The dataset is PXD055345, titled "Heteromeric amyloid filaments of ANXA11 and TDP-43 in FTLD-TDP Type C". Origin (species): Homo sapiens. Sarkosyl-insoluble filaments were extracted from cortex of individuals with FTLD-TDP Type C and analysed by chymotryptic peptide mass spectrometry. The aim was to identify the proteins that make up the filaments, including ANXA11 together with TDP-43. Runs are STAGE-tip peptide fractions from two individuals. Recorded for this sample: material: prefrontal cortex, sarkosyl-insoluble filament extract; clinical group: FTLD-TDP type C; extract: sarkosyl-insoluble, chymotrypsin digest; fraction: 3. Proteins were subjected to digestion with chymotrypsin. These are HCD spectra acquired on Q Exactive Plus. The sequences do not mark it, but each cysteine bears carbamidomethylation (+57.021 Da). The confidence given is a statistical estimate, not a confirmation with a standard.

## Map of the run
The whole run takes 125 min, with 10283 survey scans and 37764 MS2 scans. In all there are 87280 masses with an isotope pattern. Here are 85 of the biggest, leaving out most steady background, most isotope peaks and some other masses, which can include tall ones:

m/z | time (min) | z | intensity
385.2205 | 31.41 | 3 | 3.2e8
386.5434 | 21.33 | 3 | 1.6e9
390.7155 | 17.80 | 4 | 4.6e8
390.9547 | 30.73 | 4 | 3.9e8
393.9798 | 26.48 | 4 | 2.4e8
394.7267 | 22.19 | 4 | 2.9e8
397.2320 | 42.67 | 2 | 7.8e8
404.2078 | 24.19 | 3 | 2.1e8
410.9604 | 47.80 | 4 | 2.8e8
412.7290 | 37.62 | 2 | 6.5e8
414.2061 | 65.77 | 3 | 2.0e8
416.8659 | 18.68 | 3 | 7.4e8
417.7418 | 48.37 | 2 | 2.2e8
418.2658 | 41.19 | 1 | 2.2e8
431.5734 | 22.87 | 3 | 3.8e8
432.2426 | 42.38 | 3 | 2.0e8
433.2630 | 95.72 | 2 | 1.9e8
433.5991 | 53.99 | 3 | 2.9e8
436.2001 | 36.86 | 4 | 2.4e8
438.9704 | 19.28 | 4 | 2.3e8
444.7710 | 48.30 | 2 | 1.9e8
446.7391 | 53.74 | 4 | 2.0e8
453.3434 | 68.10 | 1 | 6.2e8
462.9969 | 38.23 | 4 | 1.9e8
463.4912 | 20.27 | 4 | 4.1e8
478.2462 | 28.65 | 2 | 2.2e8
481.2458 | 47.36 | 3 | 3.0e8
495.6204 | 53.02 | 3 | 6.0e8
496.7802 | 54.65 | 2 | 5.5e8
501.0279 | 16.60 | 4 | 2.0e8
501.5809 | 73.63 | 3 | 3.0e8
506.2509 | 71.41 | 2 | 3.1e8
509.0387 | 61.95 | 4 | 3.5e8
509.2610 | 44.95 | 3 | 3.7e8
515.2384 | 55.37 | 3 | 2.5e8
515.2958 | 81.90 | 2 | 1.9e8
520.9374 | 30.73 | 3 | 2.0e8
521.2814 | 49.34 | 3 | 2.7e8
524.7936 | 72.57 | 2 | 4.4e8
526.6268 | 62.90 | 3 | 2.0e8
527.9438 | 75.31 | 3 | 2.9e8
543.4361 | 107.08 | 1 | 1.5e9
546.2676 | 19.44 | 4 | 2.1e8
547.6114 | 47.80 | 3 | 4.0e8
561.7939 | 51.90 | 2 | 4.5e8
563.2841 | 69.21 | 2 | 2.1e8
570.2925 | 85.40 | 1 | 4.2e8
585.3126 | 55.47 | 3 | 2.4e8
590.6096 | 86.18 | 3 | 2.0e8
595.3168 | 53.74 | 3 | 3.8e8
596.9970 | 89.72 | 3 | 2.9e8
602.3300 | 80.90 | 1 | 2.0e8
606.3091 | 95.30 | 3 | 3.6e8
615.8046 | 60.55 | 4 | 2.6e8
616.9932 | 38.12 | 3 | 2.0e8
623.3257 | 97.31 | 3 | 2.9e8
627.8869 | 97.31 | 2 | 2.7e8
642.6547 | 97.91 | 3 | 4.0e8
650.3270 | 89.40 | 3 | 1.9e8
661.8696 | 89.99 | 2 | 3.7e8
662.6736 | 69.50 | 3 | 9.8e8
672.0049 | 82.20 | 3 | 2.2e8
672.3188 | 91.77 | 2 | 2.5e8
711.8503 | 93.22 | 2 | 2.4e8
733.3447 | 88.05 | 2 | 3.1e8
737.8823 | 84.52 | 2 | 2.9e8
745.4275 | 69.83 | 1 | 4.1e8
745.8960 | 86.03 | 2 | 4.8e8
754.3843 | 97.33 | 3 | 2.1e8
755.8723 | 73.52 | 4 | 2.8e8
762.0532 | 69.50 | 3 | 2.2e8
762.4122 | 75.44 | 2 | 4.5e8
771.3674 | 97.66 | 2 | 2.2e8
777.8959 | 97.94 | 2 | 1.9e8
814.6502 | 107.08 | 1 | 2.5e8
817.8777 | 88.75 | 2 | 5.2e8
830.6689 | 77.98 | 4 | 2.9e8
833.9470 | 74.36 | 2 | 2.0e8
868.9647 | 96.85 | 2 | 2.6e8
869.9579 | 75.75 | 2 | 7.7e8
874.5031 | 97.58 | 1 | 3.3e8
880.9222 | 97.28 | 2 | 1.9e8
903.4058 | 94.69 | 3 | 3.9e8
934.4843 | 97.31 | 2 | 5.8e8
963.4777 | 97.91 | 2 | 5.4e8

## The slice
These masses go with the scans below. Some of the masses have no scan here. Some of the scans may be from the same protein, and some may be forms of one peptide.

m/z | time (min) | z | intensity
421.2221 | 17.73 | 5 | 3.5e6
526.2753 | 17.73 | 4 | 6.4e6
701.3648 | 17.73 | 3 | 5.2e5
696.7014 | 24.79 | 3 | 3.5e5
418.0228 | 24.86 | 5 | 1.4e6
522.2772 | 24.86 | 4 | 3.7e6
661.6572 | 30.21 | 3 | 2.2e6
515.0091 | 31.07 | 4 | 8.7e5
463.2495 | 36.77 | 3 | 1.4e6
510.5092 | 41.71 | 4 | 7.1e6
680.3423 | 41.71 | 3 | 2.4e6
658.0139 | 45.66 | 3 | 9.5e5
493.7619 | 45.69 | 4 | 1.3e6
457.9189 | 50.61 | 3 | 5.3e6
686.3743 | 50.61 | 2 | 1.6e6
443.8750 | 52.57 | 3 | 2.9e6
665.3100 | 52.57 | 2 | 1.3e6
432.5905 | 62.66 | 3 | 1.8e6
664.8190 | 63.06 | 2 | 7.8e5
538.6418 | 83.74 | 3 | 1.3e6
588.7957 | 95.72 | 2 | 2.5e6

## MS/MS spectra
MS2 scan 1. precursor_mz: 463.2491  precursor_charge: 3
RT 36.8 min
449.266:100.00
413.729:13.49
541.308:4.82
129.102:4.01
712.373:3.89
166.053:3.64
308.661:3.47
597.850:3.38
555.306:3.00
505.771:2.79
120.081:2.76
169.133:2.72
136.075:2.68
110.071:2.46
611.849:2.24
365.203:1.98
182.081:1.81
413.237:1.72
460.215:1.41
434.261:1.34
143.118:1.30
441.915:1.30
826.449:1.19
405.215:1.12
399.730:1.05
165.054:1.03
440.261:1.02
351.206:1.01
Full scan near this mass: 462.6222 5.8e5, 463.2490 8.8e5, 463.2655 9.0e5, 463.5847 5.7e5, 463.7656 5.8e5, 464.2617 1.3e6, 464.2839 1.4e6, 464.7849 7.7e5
Fragment ions: 166.053 (y1); 441.915 (p-CH4SO^3); 505.771 (b8^2); 555.306 (b9^2); 611.849 (b10^2)
Interpretation: RLPETREQVLM[+15.9949], good, 90%
Source protein: Synaptic vesicle glycoprotein 2B (SV2B, Q7L1I2)

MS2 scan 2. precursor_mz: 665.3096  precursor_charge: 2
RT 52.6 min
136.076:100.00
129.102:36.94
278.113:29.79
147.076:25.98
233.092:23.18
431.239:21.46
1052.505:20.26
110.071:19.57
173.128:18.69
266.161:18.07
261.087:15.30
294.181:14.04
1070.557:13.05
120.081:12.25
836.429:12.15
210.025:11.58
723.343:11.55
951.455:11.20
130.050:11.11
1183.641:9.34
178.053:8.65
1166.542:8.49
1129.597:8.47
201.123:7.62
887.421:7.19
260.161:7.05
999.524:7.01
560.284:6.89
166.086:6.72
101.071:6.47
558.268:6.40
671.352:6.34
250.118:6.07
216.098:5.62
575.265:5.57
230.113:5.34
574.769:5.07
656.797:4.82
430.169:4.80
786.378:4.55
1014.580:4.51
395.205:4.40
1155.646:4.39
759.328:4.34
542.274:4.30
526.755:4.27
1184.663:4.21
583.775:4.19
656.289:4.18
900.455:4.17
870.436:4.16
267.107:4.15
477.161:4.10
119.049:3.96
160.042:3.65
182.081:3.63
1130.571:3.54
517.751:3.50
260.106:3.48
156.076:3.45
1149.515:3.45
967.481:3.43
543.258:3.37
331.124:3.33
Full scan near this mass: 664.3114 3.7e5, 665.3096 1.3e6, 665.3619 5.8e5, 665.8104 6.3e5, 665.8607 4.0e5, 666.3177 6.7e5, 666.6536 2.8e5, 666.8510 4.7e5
Fragment ions: 110.071 (imm H); 120.081 (imm F); 136.076 (imm Y); 166.086 (y1); 216.098 (internal NT); 250.118 (a2); 260.106 (b2-H2O); 261.087 (b2-NH3); 266.161 (internal HK); 267.107 (internal EH); 278.113 (b2); 294.181 (y2); 331.124 (internal NTD); 395.205 (internal EHK); 430.169 (internal YEH); 431.239 (y3); 477.161 (b4-NH3); 517.751 (y8-H2O^2); 526.755 (y8^2); 542.274 (y4-H2O); 543.258 (y4-NH3); 558.268 (internal YEHK); 560.284 (y4); 574.769 (y9-H2O^2); 575.265 (y9-NH3^2); 583.775 (y9^2); 656.797 (p-NH3^2); 723.343 (y5); 836.429 (y6); 951.455 (y7); 1052.505 (y8); 1149.515 (y9-NH3); 1166.542 (y9)
Interpretation: YNTDLYEHKF, firm, 99%
Source protein: Synaptic vesicle glycoprotein 2B (SV2B, Q7L1I2)

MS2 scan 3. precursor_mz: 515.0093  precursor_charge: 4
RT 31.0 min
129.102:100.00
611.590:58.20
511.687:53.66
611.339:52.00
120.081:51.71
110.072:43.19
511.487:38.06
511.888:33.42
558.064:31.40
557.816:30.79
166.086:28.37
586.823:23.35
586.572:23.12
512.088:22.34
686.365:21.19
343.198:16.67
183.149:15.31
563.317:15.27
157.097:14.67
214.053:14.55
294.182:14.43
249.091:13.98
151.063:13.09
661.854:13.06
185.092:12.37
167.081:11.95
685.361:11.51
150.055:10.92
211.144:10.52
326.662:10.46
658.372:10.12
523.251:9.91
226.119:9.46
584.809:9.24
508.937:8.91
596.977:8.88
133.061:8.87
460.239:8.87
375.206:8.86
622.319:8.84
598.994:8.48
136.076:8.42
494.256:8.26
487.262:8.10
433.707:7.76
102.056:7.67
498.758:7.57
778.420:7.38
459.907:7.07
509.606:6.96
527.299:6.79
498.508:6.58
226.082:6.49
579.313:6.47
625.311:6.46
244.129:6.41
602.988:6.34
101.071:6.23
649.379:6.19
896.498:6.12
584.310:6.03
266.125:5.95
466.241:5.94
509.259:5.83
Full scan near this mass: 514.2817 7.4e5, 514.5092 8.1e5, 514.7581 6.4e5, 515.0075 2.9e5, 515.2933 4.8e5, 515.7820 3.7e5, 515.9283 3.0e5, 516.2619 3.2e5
Fragment ions: 101.071 (imm Q); 102.056 (imm E); 110.072 (imm H); 120.081 (imm F); 166.086 (y1); 185.092 (b2-CH4SO); 249.091 (b2); 294.182 (y2); 498.508 (p-CH4SO^4); 498.758 (p-CH4SO^4+i); 523.251 (y4); 584.809 (y10-NH3^2); 622.319 (y5); 661.854 (y11^2)
Interpretation: TM[+15.9949]ENQIHQHGKLVNDKF via the M+2 peak, good, 90%
Source protein: Synaptic vesicle glycoprotein 2B (SV2B, Q7L1I2)

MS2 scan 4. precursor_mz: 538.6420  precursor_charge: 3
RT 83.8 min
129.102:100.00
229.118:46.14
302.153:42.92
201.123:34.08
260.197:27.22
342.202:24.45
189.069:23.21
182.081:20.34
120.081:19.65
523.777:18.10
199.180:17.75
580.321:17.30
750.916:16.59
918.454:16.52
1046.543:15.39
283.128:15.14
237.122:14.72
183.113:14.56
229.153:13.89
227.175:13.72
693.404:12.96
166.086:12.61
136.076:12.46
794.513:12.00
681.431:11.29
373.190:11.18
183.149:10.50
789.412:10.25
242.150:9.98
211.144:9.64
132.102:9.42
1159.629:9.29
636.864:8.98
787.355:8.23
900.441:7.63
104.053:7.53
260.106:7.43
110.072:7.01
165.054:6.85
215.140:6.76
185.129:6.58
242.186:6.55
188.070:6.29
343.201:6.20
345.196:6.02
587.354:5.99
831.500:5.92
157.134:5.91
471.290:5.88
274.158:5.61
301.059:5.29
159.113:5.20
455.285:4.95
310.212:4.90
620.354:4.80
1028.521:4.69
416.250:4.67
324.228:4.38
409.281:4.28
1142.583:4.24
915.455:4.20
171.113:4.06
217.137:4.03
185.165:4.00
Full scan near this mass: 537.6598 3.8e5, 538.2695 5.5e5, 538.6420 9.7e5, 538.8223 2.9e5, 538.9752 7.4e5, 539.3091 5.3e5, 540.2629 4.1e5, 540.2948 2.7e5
Fragment ions: 132.102 (y1); 201.123 (a2); 229.118 (b2); 242.186 (y2-H2O); 260.197 (y2); 342.202 (b3); 455.285 (b4); 523.777 (y9^2); 580.321 (y10^2); 587.354 (y5); 636.864 (y11^2); 693.404 (y12^2); 750.916 (y13^2); 789.412 (y7); 900.441 (y8-H2O); 918.454 (y8); 1046.543 (y9); 1159.629 (y10)
Interpretation: IDLIIKESDNNVKL, firm, 99%
Source protein: Coatomer subunit beta (COPB1, P53618)

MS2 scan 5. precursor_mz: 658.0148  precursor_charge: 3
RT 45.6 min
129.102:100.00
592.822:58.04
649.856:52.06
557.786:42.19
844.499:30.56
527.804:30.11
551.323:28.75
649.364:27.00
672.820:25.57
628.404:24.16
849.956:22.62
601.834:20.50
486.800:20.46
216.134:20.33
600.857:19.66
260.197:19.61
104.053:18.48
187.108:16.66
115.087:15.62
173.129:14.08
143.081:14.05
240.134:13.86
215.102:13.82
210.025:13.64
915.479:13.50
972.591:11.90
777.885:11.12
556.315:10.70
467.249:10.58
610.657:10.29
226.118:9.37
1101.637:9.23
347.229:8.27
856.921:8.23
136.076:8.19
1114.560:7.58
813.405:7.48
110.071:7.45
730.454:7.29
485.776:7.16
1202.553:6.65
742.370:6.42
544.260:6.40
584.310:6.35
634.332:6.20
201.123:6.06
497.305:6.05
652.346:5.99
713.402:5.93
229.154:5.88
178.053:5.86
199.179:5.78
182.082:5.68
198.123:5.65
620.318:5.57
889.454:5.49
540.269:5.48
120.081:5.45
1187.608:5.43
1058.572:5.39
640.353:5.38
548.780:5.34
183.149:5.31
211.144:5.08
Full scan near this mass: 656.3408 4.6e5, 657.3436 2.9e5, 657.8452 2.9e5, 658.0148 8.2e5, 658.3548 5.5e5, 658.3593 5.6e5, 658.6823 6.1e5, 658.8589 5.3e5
Fragment ions: 104.053 (imm M); 115.087 (a2); 143.081 (b2); 201.123 (y4-NH3^2); 260.197 (y2); 347.229 (y3); 497.305 (internal PLASK); 610.657 (y17^3); 628.404 (y6); 634.332 (y18^3); 672.820 (b13^2); 777.885 (b15^2); 813.405 (b16^2); 849.956 (y16^2); 856.921 (b17^2); 915.479 (y17^2)
Interpretation: AAMGNTQRKEAADPLASKL, good, 90%
Source protein: Coatomer subunit beta (COPB1, P53618)

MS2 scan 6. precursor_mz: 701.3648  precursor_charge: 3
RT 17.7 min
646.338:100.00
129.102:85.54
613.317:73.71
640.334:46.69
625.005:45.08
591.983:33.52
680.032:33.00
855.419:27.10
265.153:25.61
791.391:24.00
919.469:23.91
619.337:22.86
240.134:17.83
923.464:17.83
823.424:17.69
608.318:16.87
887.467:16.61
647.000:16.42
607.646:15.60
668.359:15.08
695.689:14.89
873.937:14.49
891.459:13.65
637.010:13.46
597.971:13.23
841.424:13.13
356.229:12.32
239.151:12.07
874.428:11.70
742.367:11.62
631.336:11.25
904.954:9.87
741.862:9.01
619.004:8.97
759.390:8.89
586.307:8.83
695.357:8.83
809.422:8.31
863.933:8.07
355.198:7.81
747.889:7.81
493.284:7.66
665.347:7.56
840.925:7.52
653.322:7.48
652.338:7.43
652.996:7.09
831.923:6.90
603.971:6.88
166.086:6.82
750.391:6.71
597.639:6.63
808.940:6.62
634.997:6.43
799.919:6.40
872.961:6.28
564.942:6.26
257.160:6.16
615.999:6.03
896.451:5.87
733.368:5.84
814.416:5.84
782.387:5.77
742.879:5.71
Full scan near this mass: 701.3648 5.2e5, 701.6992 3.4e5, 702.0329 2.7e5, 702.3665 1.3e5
Fragment ions: 166.086 (y1); 239.151 (b2-H2O); 240.134 (b2-NH3); 257.160 (b2); 265.153 (y2); 355.198 (internal PEK); 356.229 (b3); 493.284 (b4); 608.318 (b5); 619.337 (y5); 631.336 (y11-H2O^2); 680.032 (p-CH4SO^3); 695.357 (p-H2O^3); 695.689 (p-NH3^3); 733.368 (b13-H2O^2); 742.367 (b13^2); 747.889 (y13^2); 782.387 (b14-NH3^2); 855.419 (b15^2); 873.937 (y15^2); 891.459 (y16-CH4SO^2); 919.469 (b16^2); 923.464 (y16^2)
Interpretation: KQVHDTNM[+15.9949]RAKGTPEKVF, firm, 99%
Source protein: Synaptic vesicle glycoprotein 2B (SV2B, Q7L1I2)

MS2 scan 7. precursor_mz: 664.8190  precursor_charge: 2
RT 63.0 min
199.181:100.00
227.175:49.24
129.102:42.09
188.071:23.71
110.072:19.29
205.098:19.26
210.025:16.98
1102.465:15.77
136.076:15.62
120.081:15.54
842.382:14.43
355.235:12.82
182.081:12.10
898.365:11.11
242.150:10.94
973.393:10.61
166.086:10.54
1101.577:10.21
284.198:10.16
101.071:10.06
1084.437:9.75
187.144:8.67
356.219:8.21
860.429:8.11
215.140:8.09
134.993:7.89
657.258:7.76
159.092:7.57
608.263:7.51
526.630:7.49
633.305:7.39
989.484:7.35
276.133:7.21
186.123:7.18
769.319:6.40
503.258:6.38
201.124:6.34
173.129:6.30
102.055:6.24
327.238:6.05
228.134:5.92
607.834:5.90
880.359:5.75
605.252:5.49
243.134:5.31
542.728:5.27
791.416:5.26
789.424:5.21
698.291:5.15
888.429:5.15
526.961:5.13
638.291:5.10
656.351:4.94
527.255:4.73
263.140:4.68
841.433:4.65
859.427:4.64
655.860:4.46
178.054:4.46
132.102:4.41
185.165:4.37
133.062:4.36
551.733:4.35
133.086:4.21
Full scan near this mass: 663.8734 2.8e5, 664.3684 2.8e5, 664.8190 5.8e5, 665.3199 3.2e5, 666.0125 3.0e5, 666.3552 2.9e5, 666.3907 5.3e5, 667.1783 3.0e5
Fragment ions: 102.055 (imm E); 110.072 (imm H); 159.092 (imm W); 199.181 (a2); 205.098 (y1); 227.175 (b2); 276.133 (y2); 356.219 (b3); 527.255 (b9^2); 542.728 (y9-H2O^2); 551.733 (y9^2); 657.258 (y5); 791.416 (b7-H2O); 842.382 (y7); 1084.437 (y9-H2O); 1102.465 (y9)
Interpretation: LLEMGKHDEAW, firm, 99%
Source protein: Synaptic vesicle glycoprotein 2B (SV2B, Q7L1I2)

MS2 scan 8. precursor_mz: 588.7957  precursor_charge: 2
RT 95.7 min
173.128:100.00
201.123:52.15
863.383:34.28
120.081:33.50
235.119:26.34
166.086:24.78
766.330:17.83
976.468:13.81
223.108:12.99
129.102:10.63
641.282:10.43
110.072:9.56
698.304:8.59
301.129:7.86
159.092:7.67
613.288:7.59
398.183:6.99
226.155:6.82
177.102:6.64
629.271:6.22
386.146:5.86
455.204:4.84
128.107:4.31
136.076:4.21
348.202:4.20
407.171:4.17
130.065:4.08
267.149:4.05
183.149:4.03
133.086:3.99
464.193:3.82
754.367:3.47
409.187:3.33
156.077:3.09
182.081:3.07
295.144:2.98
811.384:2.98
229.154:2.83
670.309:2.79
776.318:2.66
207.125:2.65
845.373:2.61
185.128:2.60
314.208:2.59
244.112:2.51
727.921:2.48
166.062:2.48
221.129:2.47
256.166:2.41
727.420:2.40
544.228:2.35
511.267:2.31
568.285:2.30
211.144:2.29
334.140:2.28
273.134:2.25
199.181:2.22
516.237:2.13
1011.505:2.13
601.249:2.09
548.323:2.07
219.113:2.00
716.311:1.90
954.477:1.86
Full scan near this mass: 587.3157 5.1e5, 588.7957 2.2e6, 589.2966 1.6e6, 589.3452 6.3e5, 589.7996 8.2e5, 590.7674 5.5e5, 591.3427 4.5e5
Fragment ions: 110.072 (imm H); 120.081 (imm F); 136.076 (imm Y); 159.092 (imm W); 166.086 (y1); 173.128 (a2); 183.149 (internal IP-CO); 201.123 (b2); 207.125 (internal PH-CO); 211.144 (internal IP); 223.108 (y2); 235.119 (internal PH); 273.134 (internal HY-CO); 301.129 (internal HY); 314.208 (b3); 348.202 (internal IPH); 398.183 (internal PHY); 407.171 (internal YGW); 409.187 (y3); 455.204 (internal PHYG); 464.193 (internal YGWG); 511.267 (internal IPHY); 544.228 (internal HYGW); 548.323 (b5); 629.271 (y5); 641.282 (internal PHYGW); 698.304 (internal PHYGWG); 766.330 (y6); 863.383 (y7); 954.477 (b8); 976.468 (y8); 1011.505 (b9)
Interpretation: SIIPHYGWGF, firm, 99%
Source protein: Synaptic vesicle glycoprotein 2B (SV2B, Q7L1I2)

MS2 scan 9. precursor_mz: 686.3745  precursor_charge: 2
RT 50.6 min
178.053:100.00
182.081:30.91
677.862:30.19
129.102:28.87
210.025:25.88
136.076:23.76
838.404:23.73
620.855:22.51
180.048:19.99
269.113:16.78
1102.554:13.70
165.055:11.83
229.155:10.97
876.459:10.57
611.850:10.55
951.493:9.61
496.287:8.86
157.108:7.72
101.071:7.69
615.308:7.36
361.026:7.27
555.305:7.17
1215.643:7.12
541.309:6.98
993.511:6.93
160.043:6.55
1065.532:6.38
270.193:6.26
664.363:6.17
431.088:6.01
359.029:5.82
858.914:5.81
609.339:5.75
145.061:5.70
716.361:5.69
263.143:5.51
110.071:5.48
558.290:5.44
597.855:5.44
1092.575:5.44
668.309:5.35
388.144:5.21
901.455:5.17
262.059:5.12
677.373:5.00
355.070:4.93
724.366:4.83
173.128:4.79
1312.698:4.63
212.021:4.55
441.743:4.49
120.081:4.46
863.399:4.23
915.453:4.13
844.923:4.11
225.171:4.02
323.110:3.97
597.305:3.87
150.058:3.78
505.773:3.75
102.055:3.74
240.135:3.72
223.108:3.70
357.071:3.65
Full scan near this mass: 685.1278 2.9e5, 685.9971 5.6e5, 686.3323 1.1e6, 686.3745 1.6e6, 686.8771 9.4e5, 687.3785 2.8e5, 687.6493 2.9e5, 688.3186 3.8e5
Relative to scan 1, this peptide measures about 15.99 Da lighter. Shared peaks include scan 1's b8^2, b9^2 and b10^2. Moved by the same mass: that scan's y1 to 150.058.
Fragment ions: 101.071 (imm Q); 102.055 (imm E); 150.058 (y1); 263.143 (y2); 270.193 (b2); 441.743 (b7^2); 496.287 (b4); 505.773 (b8^2); 555.305 (b9^2); 611.850 (b10^2); 677.373 (p-H2O^2); 677.862 (p-NH3^2); 876.459 (y7); 993.511 (b8-NH3); 1092.575 (b9-NH3); 1102.554 (y9); 1215.643 (y10)
Interpretation: RLPETREQVLM, firm, 99%
Source protein: Synaptic vesicle glycoprotein 2B (SV2B, Q7L1I2)
Likely also present: SGNEKVTM[+15.9949]QNLNDRLASY, 3+, precursor 686.00. Ions: 145.061 (b2); 182.081 (y1); 269.113 (y2); 388.144 (b4); 609.339 (y5); 615.308 (b6); 716.361 (b7); 724.366 (y6); 838.404 (y7); 863.399 (b8); 951.493 (y8); 1065.532 (y9)

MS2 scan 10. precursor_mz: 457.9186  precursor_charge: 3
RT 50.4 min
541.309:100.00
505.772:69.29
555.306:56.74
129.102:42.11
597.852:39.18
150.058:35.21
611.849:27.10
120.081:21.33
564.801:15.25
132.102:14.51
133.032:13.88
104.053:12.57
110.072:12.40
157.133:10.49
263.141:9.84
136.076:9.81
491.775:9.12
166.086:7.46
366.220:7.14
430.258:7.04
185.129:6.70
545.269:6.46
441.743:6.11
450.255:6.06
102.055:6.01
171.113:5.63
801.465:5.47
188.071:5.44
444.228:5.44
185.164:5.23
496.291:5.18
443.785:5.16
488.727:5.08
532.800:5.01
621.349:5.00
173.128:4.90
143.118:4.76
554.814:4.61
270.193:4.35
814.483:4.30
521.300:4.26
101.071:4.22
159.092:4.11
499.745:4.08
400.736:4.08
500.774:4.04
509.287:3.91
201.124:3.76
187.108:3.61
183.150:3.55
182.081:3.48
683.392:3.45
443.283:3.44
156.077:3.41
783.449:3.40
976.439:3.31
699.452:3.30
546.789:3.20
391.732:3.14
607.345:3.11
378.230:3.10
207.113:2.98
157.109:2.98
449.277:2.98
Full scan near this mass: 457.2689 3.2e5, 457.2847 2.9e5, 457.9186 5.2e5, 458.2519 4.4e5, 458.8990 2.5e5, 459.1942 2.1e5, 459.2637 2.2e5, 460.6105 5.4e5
Same neutral mass as scan 9, in a different charge state and at about the same time. Shared peaks include scan 9's b2, b4, b7^2, b8^2, b9^2, b10^2, y1 and y2.
Fragment ions: 101.071 (imm Q); 102.055 (imm E); 104.053 (imm M); 150.058 (y1); 263.141 (y2); 270.193 (b2); 441.743 (b7^2); 496.291 (b4); 505.772 (b8^2); 546.789 (b9-NH3^2); 555.306 (b9^2); 611.849 (b10^2)
Interpretation: RLPETREQVLM, firm, 99%
Source protein: Synaptic vesicle glycoprotein 2B (SV2B, Q7L1I2)

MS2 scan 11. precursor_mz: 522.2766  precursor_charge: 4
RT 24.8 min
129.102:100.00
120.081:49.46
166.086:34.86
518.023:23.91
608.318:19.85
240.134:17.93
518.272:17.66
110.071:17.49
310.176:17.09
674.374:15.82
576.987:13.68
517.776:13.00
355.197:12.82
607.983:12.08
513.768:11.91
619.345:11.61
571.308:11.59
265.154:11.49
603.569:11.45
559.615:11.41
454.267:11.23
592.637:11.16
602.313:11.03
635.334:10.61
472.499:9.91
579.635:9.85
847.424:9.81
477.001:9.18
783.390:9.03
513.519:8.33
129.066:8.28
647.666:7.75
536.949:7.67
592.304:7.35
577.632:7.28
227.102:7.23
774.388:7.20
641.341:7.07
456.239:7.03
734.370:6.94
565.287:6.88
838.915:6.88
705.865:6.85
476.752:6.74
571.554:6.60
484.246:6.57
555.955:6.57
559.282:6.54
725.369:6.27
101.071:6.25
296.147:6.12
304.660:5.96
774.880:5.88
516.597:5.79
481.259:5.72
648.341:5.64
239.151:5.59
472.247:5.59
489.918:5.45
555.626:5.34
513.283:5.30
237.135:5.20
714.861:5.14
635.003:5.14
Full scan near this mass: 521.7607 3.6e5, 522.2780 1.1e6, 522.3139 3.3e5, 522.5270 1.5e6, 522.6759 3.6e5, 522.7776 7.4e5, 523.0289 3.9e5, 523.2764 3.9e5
Compared with scan 6, this peptide measures about 16.00 Da lighter. Shared peaks include that scan's b5, y1, y2 and y5. Moved by the same mass, divided by the ion's charge: scan 6's b13^2 to 734.370, b15^2 to 847.424.
Fragment ions: 101.071 (imm Q); 110.071 (imm H); 120.081 (b2-H2O^2); 166.086 (y1); 227.102 (internal PE); 237.135 (internal VH); 239.151 (b2-H2O); 240.134 (b2-NH3); 265.154 (y2); 296.147 (b5-NH3^2); 304.660 (b5^2); 310.176 (y5^2); 355.197 (internal PEK); 454.267 (internal PEKV); 456.239 (b12^3); 489.918 (b13^3); 517.776 (p-H2O^4); 518.023 (p-NH3^4); 518.272 (p-NH3^4+i); 565.287 (b15^3); 602.313 (y5-NH3); 607.983 (b16^3); 608.318 (b5); 619.345 (y5); 725.369 (b13-H2O^2); 734.370 (b13^2); 774.388 (b14-NH3^2); 838.915 (b15-NH3^2); 847.424 (b15^2)
Interpretation: KQVHDTNMRAKGTPEKVF, good, 90%
Source protein: Synaptic vesicle glycoprotein 2B (SV2B, Q7L1I2)

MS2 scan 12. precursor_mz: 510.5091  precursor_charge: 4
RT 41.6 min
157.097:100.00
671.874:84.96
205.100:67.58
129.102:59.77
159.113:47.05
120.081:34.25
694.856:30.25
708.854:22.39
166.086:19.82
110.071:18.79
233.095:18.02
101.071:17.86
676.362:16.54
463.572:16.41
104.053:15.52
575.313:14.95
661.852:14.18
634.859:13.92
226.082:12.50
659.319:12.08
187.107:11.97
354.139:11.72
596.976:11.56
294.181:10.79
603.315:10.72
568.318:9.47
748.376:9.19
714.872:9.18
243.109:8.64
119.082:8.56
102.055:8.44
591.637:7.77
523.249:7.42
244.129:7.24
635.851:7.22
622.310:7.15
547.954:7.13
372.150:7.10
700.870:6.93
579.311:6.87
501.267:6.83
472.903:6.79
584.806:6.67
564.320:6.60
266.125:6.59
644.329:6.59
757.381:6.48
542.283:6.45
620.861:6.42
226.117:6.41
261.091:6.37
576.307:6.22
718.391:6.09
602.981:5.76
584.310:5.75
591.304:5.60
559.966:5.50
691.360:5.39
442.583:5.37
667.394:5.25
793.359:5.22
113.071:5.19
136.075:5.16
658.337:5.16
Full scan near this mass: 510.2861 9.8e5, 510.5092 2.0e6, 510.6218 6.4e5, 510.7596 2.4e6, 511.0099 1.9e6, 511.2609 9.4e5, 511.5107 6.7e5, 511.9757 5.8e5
Fragment ions: 101.071 (imm Q); 102.055 (imm E); 104.053 (imm M); 110.071 (imm H); 120.081 (imm F); 166.086 (y1); 205.100 (a2); 233.095 (b2); 294.181 (y2); 354.139 (internal ENQ-H2O); 372.150 (internal ENQ); 523.249 (y4); 559.966 (y14^3); 584.806 (y10-NH3^2); 602.981 (y15^3); 603.315 (y15^3+i); 661.852 (y11^2); 718.391 (y12^2)
Interpretation: TMENQIHQHGKLVNDKF, firm, 99%
Source protein: Synaptic vesicle glycoprotein 2B (SV2B, Q7L1I2)

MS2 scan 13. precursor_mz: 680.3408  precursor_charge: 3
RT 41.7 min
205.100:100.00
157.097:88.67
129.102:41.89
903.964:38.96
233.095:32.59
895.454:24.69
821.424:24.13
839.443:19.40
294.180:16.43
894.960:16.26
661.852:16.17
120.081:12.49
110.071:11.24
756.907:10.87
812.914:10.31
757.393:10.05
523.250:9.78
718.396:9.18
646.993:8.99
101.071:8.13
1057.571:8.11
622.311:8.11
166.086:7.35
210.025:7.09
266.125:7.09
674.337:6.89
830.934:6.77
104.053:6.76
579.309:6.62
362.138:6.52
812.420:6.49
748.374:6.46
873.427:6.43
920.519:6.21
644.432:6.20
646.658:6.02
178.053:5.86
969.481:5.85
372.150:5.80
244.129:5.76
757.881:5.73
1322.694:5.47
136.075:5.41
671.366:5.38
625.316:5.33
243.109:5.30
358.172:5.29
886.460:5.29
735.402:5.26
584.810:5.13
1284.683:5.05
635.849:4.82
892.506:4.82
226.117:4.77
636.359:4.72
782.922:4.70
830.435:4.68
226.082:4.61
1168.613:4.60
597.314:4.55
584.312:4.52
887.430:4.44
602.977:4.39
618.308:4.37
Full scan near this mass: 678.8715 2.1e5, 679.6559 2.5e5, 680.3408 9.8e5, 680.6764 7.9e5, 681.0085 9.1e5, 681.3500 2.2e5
The same neutral mass as scan 12, at another charge and at about the same time. Shared peaks include scan 12's b2, y1, y2, y4, y11^2, y12^2 and y15^3.
Fragment ions: 101.071 (imm Q); 104.053 (imm M); 110.071 (imm H); 120.081 (imm F); 166.086 (y1); 205.100 (a2); 233.095 (b2); 243.109 (internal NQ); 244.129 (internal DK); 266.125 (internal HQ); 294.180 (y2); 358.172 (internal NDK); 362.138 (b3); 372.150 (internal ENQ); 523.250 (y4); 584.312 (y10-H2O^2); 584.810 (y10-NH3^2); 602.977 (y15^3); 646.658 (y16^3); 646.993 (y16^3+i); 661.852 (y11^2); 674.337 (p-H2O^3); 718.396 (y12^2); 735.402 (y6); 830.435 (y14-H2O^2); 830.934 (y14-NH3^2); 839.443 (y14^2); 873.427 (b15^2); 894.960 (y15-H2O^2); 895.454 (y15-NH3^2); 903.964 (y15^2); 920.519 (y8); 969.481 (y16^2); 1057.571 (y9); 1168.613 (y10-NH3); 1322.694 (y11)
Interpretation: TMENQIHQHGKLVNDKF, firm, 99%
Source protein: Synaptic vesicle glycoprotein 2B (SV2B, Q7L1I2)

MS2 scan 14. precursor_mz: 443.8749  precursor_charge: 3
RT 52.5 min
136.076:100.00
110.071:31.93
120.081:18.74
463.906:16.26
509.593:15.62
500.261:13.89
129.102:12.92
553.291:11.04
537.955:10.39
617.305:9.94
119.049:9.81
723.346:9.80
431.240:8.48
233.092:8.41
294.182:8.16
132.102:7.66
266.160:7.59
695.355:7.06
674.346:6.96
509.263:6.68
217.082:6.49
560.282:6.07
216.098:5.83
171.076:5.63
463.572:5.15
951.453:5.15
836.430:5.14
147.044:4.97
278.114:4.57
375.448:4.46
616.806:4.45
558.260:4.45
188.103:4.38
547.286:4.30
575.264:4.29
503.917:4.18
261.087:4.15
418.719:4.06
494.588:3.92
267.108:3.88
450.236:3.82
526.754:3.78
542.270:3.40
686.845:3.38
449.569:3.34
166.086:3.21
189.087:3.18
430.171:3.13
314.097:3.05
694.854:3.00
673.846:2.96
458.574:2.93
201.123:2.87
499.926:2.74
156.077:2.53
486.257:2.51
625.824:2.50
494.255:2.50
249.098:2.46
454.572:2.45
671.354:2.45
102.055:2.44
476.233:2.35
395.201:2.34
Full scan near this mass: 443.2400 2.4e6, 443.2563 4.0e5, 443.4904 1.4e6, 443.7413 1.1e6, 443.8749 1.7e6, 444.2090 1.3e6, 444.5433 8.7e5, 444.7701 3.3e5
The same neutral mass as scan 2, in a different charge state and at about the same time. The peaks in common include that scan's y1, y2, y3, y4, y5, y6, y7 and y8^2.
Fragment ions: 102.055 (imm E); 110.071 (imm H); 120.081 (imm F); 136.076 (imm Y); 166.086 (y1); 188.103 (internal NT-CO); 189.087 (internal TD-CO); 216.098 (internal NT); 217.082 (internal TD); 249.098 (internal EH-H2O); 261.087 (b2-NH3); 266.160 (internal HK); 267.108 (internal EH); 278.114 (b2); 294.182 (y2); 395.201 (internal EHK); 418.719 (y6^2); 430.171 (internal YEH); 431.240 (y3); 476.233 (y7^2); 526.754 (y8^2); 542.270 (y4-H2O); 560.282 (y4); 575.264 (y9-NH3^2); 723.346 (y5); 836.430 (y6); 951.453 (y7)
Interpretation: YNTDLYEHKF, firm, 99%
Source protein: Synaptic vesicle glycoprotein 2B (SV2B, Q7L1I2)

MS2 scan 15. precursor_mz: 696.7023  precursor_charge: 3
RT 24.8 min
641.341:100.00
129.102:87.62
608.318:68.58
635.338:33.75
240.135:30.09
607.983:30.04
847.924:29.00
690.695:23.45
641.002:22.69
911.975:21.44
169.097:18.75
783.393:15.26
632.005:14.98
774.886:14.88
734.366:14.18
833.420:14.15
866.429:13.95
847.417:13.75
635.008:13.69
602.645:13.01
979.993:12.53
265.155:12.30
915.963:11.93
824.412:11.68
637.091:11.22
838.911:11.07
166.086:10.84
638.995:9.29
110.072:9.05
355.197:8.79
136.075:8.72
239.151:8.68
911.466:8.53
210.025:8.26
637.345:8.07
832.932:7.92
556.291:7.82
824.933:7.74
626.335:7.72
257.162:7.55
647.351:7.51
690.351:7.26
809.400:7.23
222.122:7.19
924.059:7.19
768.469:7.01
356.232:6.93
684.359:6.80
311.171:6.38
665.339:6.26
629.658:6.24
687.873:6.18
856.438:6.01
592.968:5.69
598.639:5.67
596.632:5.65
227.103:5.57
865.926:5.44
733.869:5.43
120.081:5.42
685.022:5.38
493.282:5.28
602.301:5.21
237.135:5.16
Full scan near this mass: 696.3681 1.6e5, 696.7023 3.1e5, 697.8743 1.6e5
Fragment ions: 110.072 (imm H); 120.081 (b2-H2O^2); 166.086 (y1); 239.151 (b2-H2O); 240.135 (b2-NH3); 257.162 (b2); 265.155 (y2); 355.197 (internal PEK); 356.232 (b3); 493.282 (b4); 608.318 (b5); 690.351 (p-NH3^3); 734.366 (b13^2); 838.911 (b15-NH3^2); 847.417 (b15^2); 847.924 (b15^2+i); 865.926 (y15^2); 866.429 (y15^2+i); 911.466 (b16^2); 911.975 (b16^2+i)
Interpretation: KQVHDTNMRAKGTPEKVF via the M+2 peak, good, 90%
Source protein: Synaptic vesicle glycoprotein 2B (SV2B, Q7L1I2)

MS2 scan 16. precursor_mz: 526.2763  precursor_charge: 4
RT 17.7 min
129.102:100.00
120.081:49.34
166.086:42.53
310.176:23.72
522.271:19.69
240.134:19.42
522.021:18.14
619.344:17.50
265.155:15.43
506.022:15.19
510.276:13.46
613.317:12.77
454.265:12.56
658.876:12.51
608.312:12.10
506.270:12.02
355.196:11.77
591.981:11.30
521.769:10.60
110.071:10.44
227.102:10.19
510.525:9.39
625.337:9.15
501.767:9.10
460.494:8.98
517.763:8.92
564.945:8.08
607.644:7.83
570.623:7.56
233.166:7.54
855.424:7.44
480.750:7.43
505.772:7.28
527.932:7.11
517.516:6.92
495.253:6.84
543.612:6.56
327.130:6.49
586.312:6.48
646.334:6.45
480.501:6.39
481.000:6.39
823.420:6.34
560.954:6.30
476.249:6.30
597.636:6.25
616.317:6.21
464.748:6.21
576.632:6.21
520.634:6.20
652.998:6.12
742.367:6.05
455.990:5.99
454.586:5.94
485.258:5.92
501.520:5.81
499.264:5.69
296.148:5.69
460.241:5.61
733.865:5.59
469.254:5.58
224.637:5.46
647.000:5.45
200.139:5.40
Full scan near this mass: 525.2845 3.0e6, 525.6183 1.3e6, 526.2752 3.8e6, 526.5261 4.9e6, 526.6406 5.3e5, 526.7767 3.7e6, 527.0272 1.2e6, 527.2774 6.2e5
The same neutral mass as scan 6, at another charge and at about the same time. Recurring here: scan 6's b5, b13^2, b15^2, y1, y2 and y5.
Fragment ions: 110.071 (imm H); 120.081 (b2-H2O^2); 166.086 (y1); 240.134 (b2-NH3); 265.155 (y2); 296.148 (b5-NH3^2); 310.176 (y5^2); 355.196 (internal PEK); 454.265 (internal PEKV); 495.253 (b13^3); 510.276 (p-CH4SO^4); 510.525 (p-CH4SO^4+i); 521.769 (p-H2O^4); 522.021 (p-NH3^4); 522.271 (p-NH3^4+i); 570.623 (b15^3); 608.312 (b5); 613.317 (b16^3); 619.344 (y5); 646.334 (b17^3); 733.865 (b13-NH3^2); 742.367 (b13^2); 855.424 (b15^2)
Interpretation: KQVHDTNM[+15.9949]RAKGTPEKVF, good, 90%
Source protein: Synaptic vesicle glycoprotein 2B (SV2B, Q7L1I2)

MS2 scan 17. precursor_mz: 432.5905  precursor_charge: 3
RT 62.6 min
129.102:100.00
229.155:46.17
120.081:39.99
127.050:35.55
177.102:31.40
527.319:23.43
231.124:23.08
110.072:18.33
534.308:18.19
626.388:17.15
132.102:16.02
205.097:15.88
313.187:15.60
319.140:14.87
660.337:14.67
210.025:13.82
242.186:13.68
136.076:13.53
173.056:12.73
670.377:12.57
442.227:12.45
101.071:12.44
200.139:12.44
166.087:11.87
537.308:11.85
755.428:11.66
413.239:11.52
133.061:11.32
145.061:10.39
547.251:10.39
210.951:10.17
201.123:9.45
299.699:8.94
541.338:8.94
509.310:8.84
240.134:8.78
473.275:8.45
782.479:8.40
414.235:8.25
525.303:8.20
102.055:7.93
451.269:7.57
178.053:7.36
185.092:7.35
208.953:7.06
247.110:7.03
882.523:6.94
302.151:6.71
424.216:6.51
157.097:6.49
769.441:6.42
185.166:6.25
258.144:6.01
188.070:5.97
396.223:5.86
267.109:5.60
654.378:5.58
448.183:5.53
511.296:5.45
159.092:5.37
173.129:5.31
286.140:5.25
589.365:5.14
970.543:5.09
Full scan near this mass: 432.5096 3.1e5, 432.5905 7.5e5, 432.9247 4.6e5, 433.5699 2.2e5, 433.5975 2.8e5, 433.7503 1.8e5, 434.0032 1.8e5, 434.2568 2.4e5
Fragment ions: 102.055 (imm E); 132.102 (y1); 145.061 (a2); 173.056 (b2); 229.155 (y2); 258.144 (a3); 286.140 (b3); 313.187 (internal KPS); 396.223 (b4-H2O); 413.239 (y4); 414.235 (b4); 442.227 (internal EKPS); 509.310 (b5-H2O); 525.303 (b10-H2O^2); 527.319 (b5); 534.308 (b10^2); 541.338 (y5); 626.388 (b6); 670.377 (y6); 755.428 (b7); 769.441 (y7); 882.523 (y8)
Interpretation: GDLKLVEKPSPL, firm, 99%
Source protein: Coatomer subunit beta (COPB1, P53618)

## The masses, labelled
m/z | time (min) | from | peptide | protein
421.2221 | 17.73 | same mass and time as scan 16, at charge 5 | KQVHDTNM[+15.9949]RAKGTPEKVF | SV2B
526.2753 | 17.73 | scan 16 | KQVHDTNM[+15.9949]RAKGTPEKVF | SV2B
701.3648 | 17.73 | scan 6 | KQVHDTNM[+15.9949]RAKGTPEKVF | SV2B
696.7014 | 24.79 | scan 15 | KQVHDTNMRAKGTPEKVF via the M+2 peak | SV2B
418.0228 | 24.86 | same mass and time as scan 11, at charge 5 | KQVHDTNMRAKGTPEKVF | SV2B
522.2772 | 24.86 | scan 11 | KQVHDTNMRAKGTPEKVF | SV2B
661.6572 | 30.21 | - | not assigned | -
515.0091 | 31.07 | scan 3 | TM[+15.9949]ENQIHQHGKLVNDKF via the M+2 peak | SV2B
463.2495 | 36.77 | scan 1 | RLPETREQVLM[+15.9949] | SV2B
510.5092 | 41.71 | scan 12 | TMENQIHQHGKLVNDKF | SV2B
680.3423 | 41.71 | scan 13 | TMENQIHQHGKLVNDKF | SV2B
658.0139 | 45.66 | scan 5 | AAMGNTQRKEAADPLASKL | COPB1
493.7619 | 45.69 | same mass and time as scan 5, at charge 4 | AAMGNTQRKEAADPLASKL | COPB1
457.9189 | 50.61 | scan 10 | RLPETREQVLM | SV2B
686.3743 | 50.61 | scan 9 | RLPETREQVLM | SV2B
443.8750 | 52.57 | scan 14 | YNTDLYEHKF | SV2B
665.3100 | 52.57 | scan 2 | YNTDLYEHKF | SV2B
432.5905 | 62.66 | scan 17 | GDLKLVEKPSPL | COPB1
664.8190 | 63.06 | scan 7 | LLEMGKHDEAW | SV2B
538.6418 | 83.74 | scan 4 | IDLIIKESDNNVKL | COPB1
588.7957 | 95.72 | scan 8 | SIIPHYGWGF | SV2B

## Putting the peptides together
- Scans 1, 2, 3, 6, 7, 8, 9, 10, 11, 12, 13, 14, 15 and 16: 6 peptides of Synaptic vesicle glycoprotein 2B (SV2B, Q7L1I2). These scans cover residues 256-265, 304-314, 318-335, 443-459, 500-509 and 673-683 of its 683 residues.
- Scans 4, 5 and 17: 3 peptides of Coatomer subunit beta (COPB1, P53618). These scans cover residues 286-299, 695-713 and 764-775 of its 953 residues.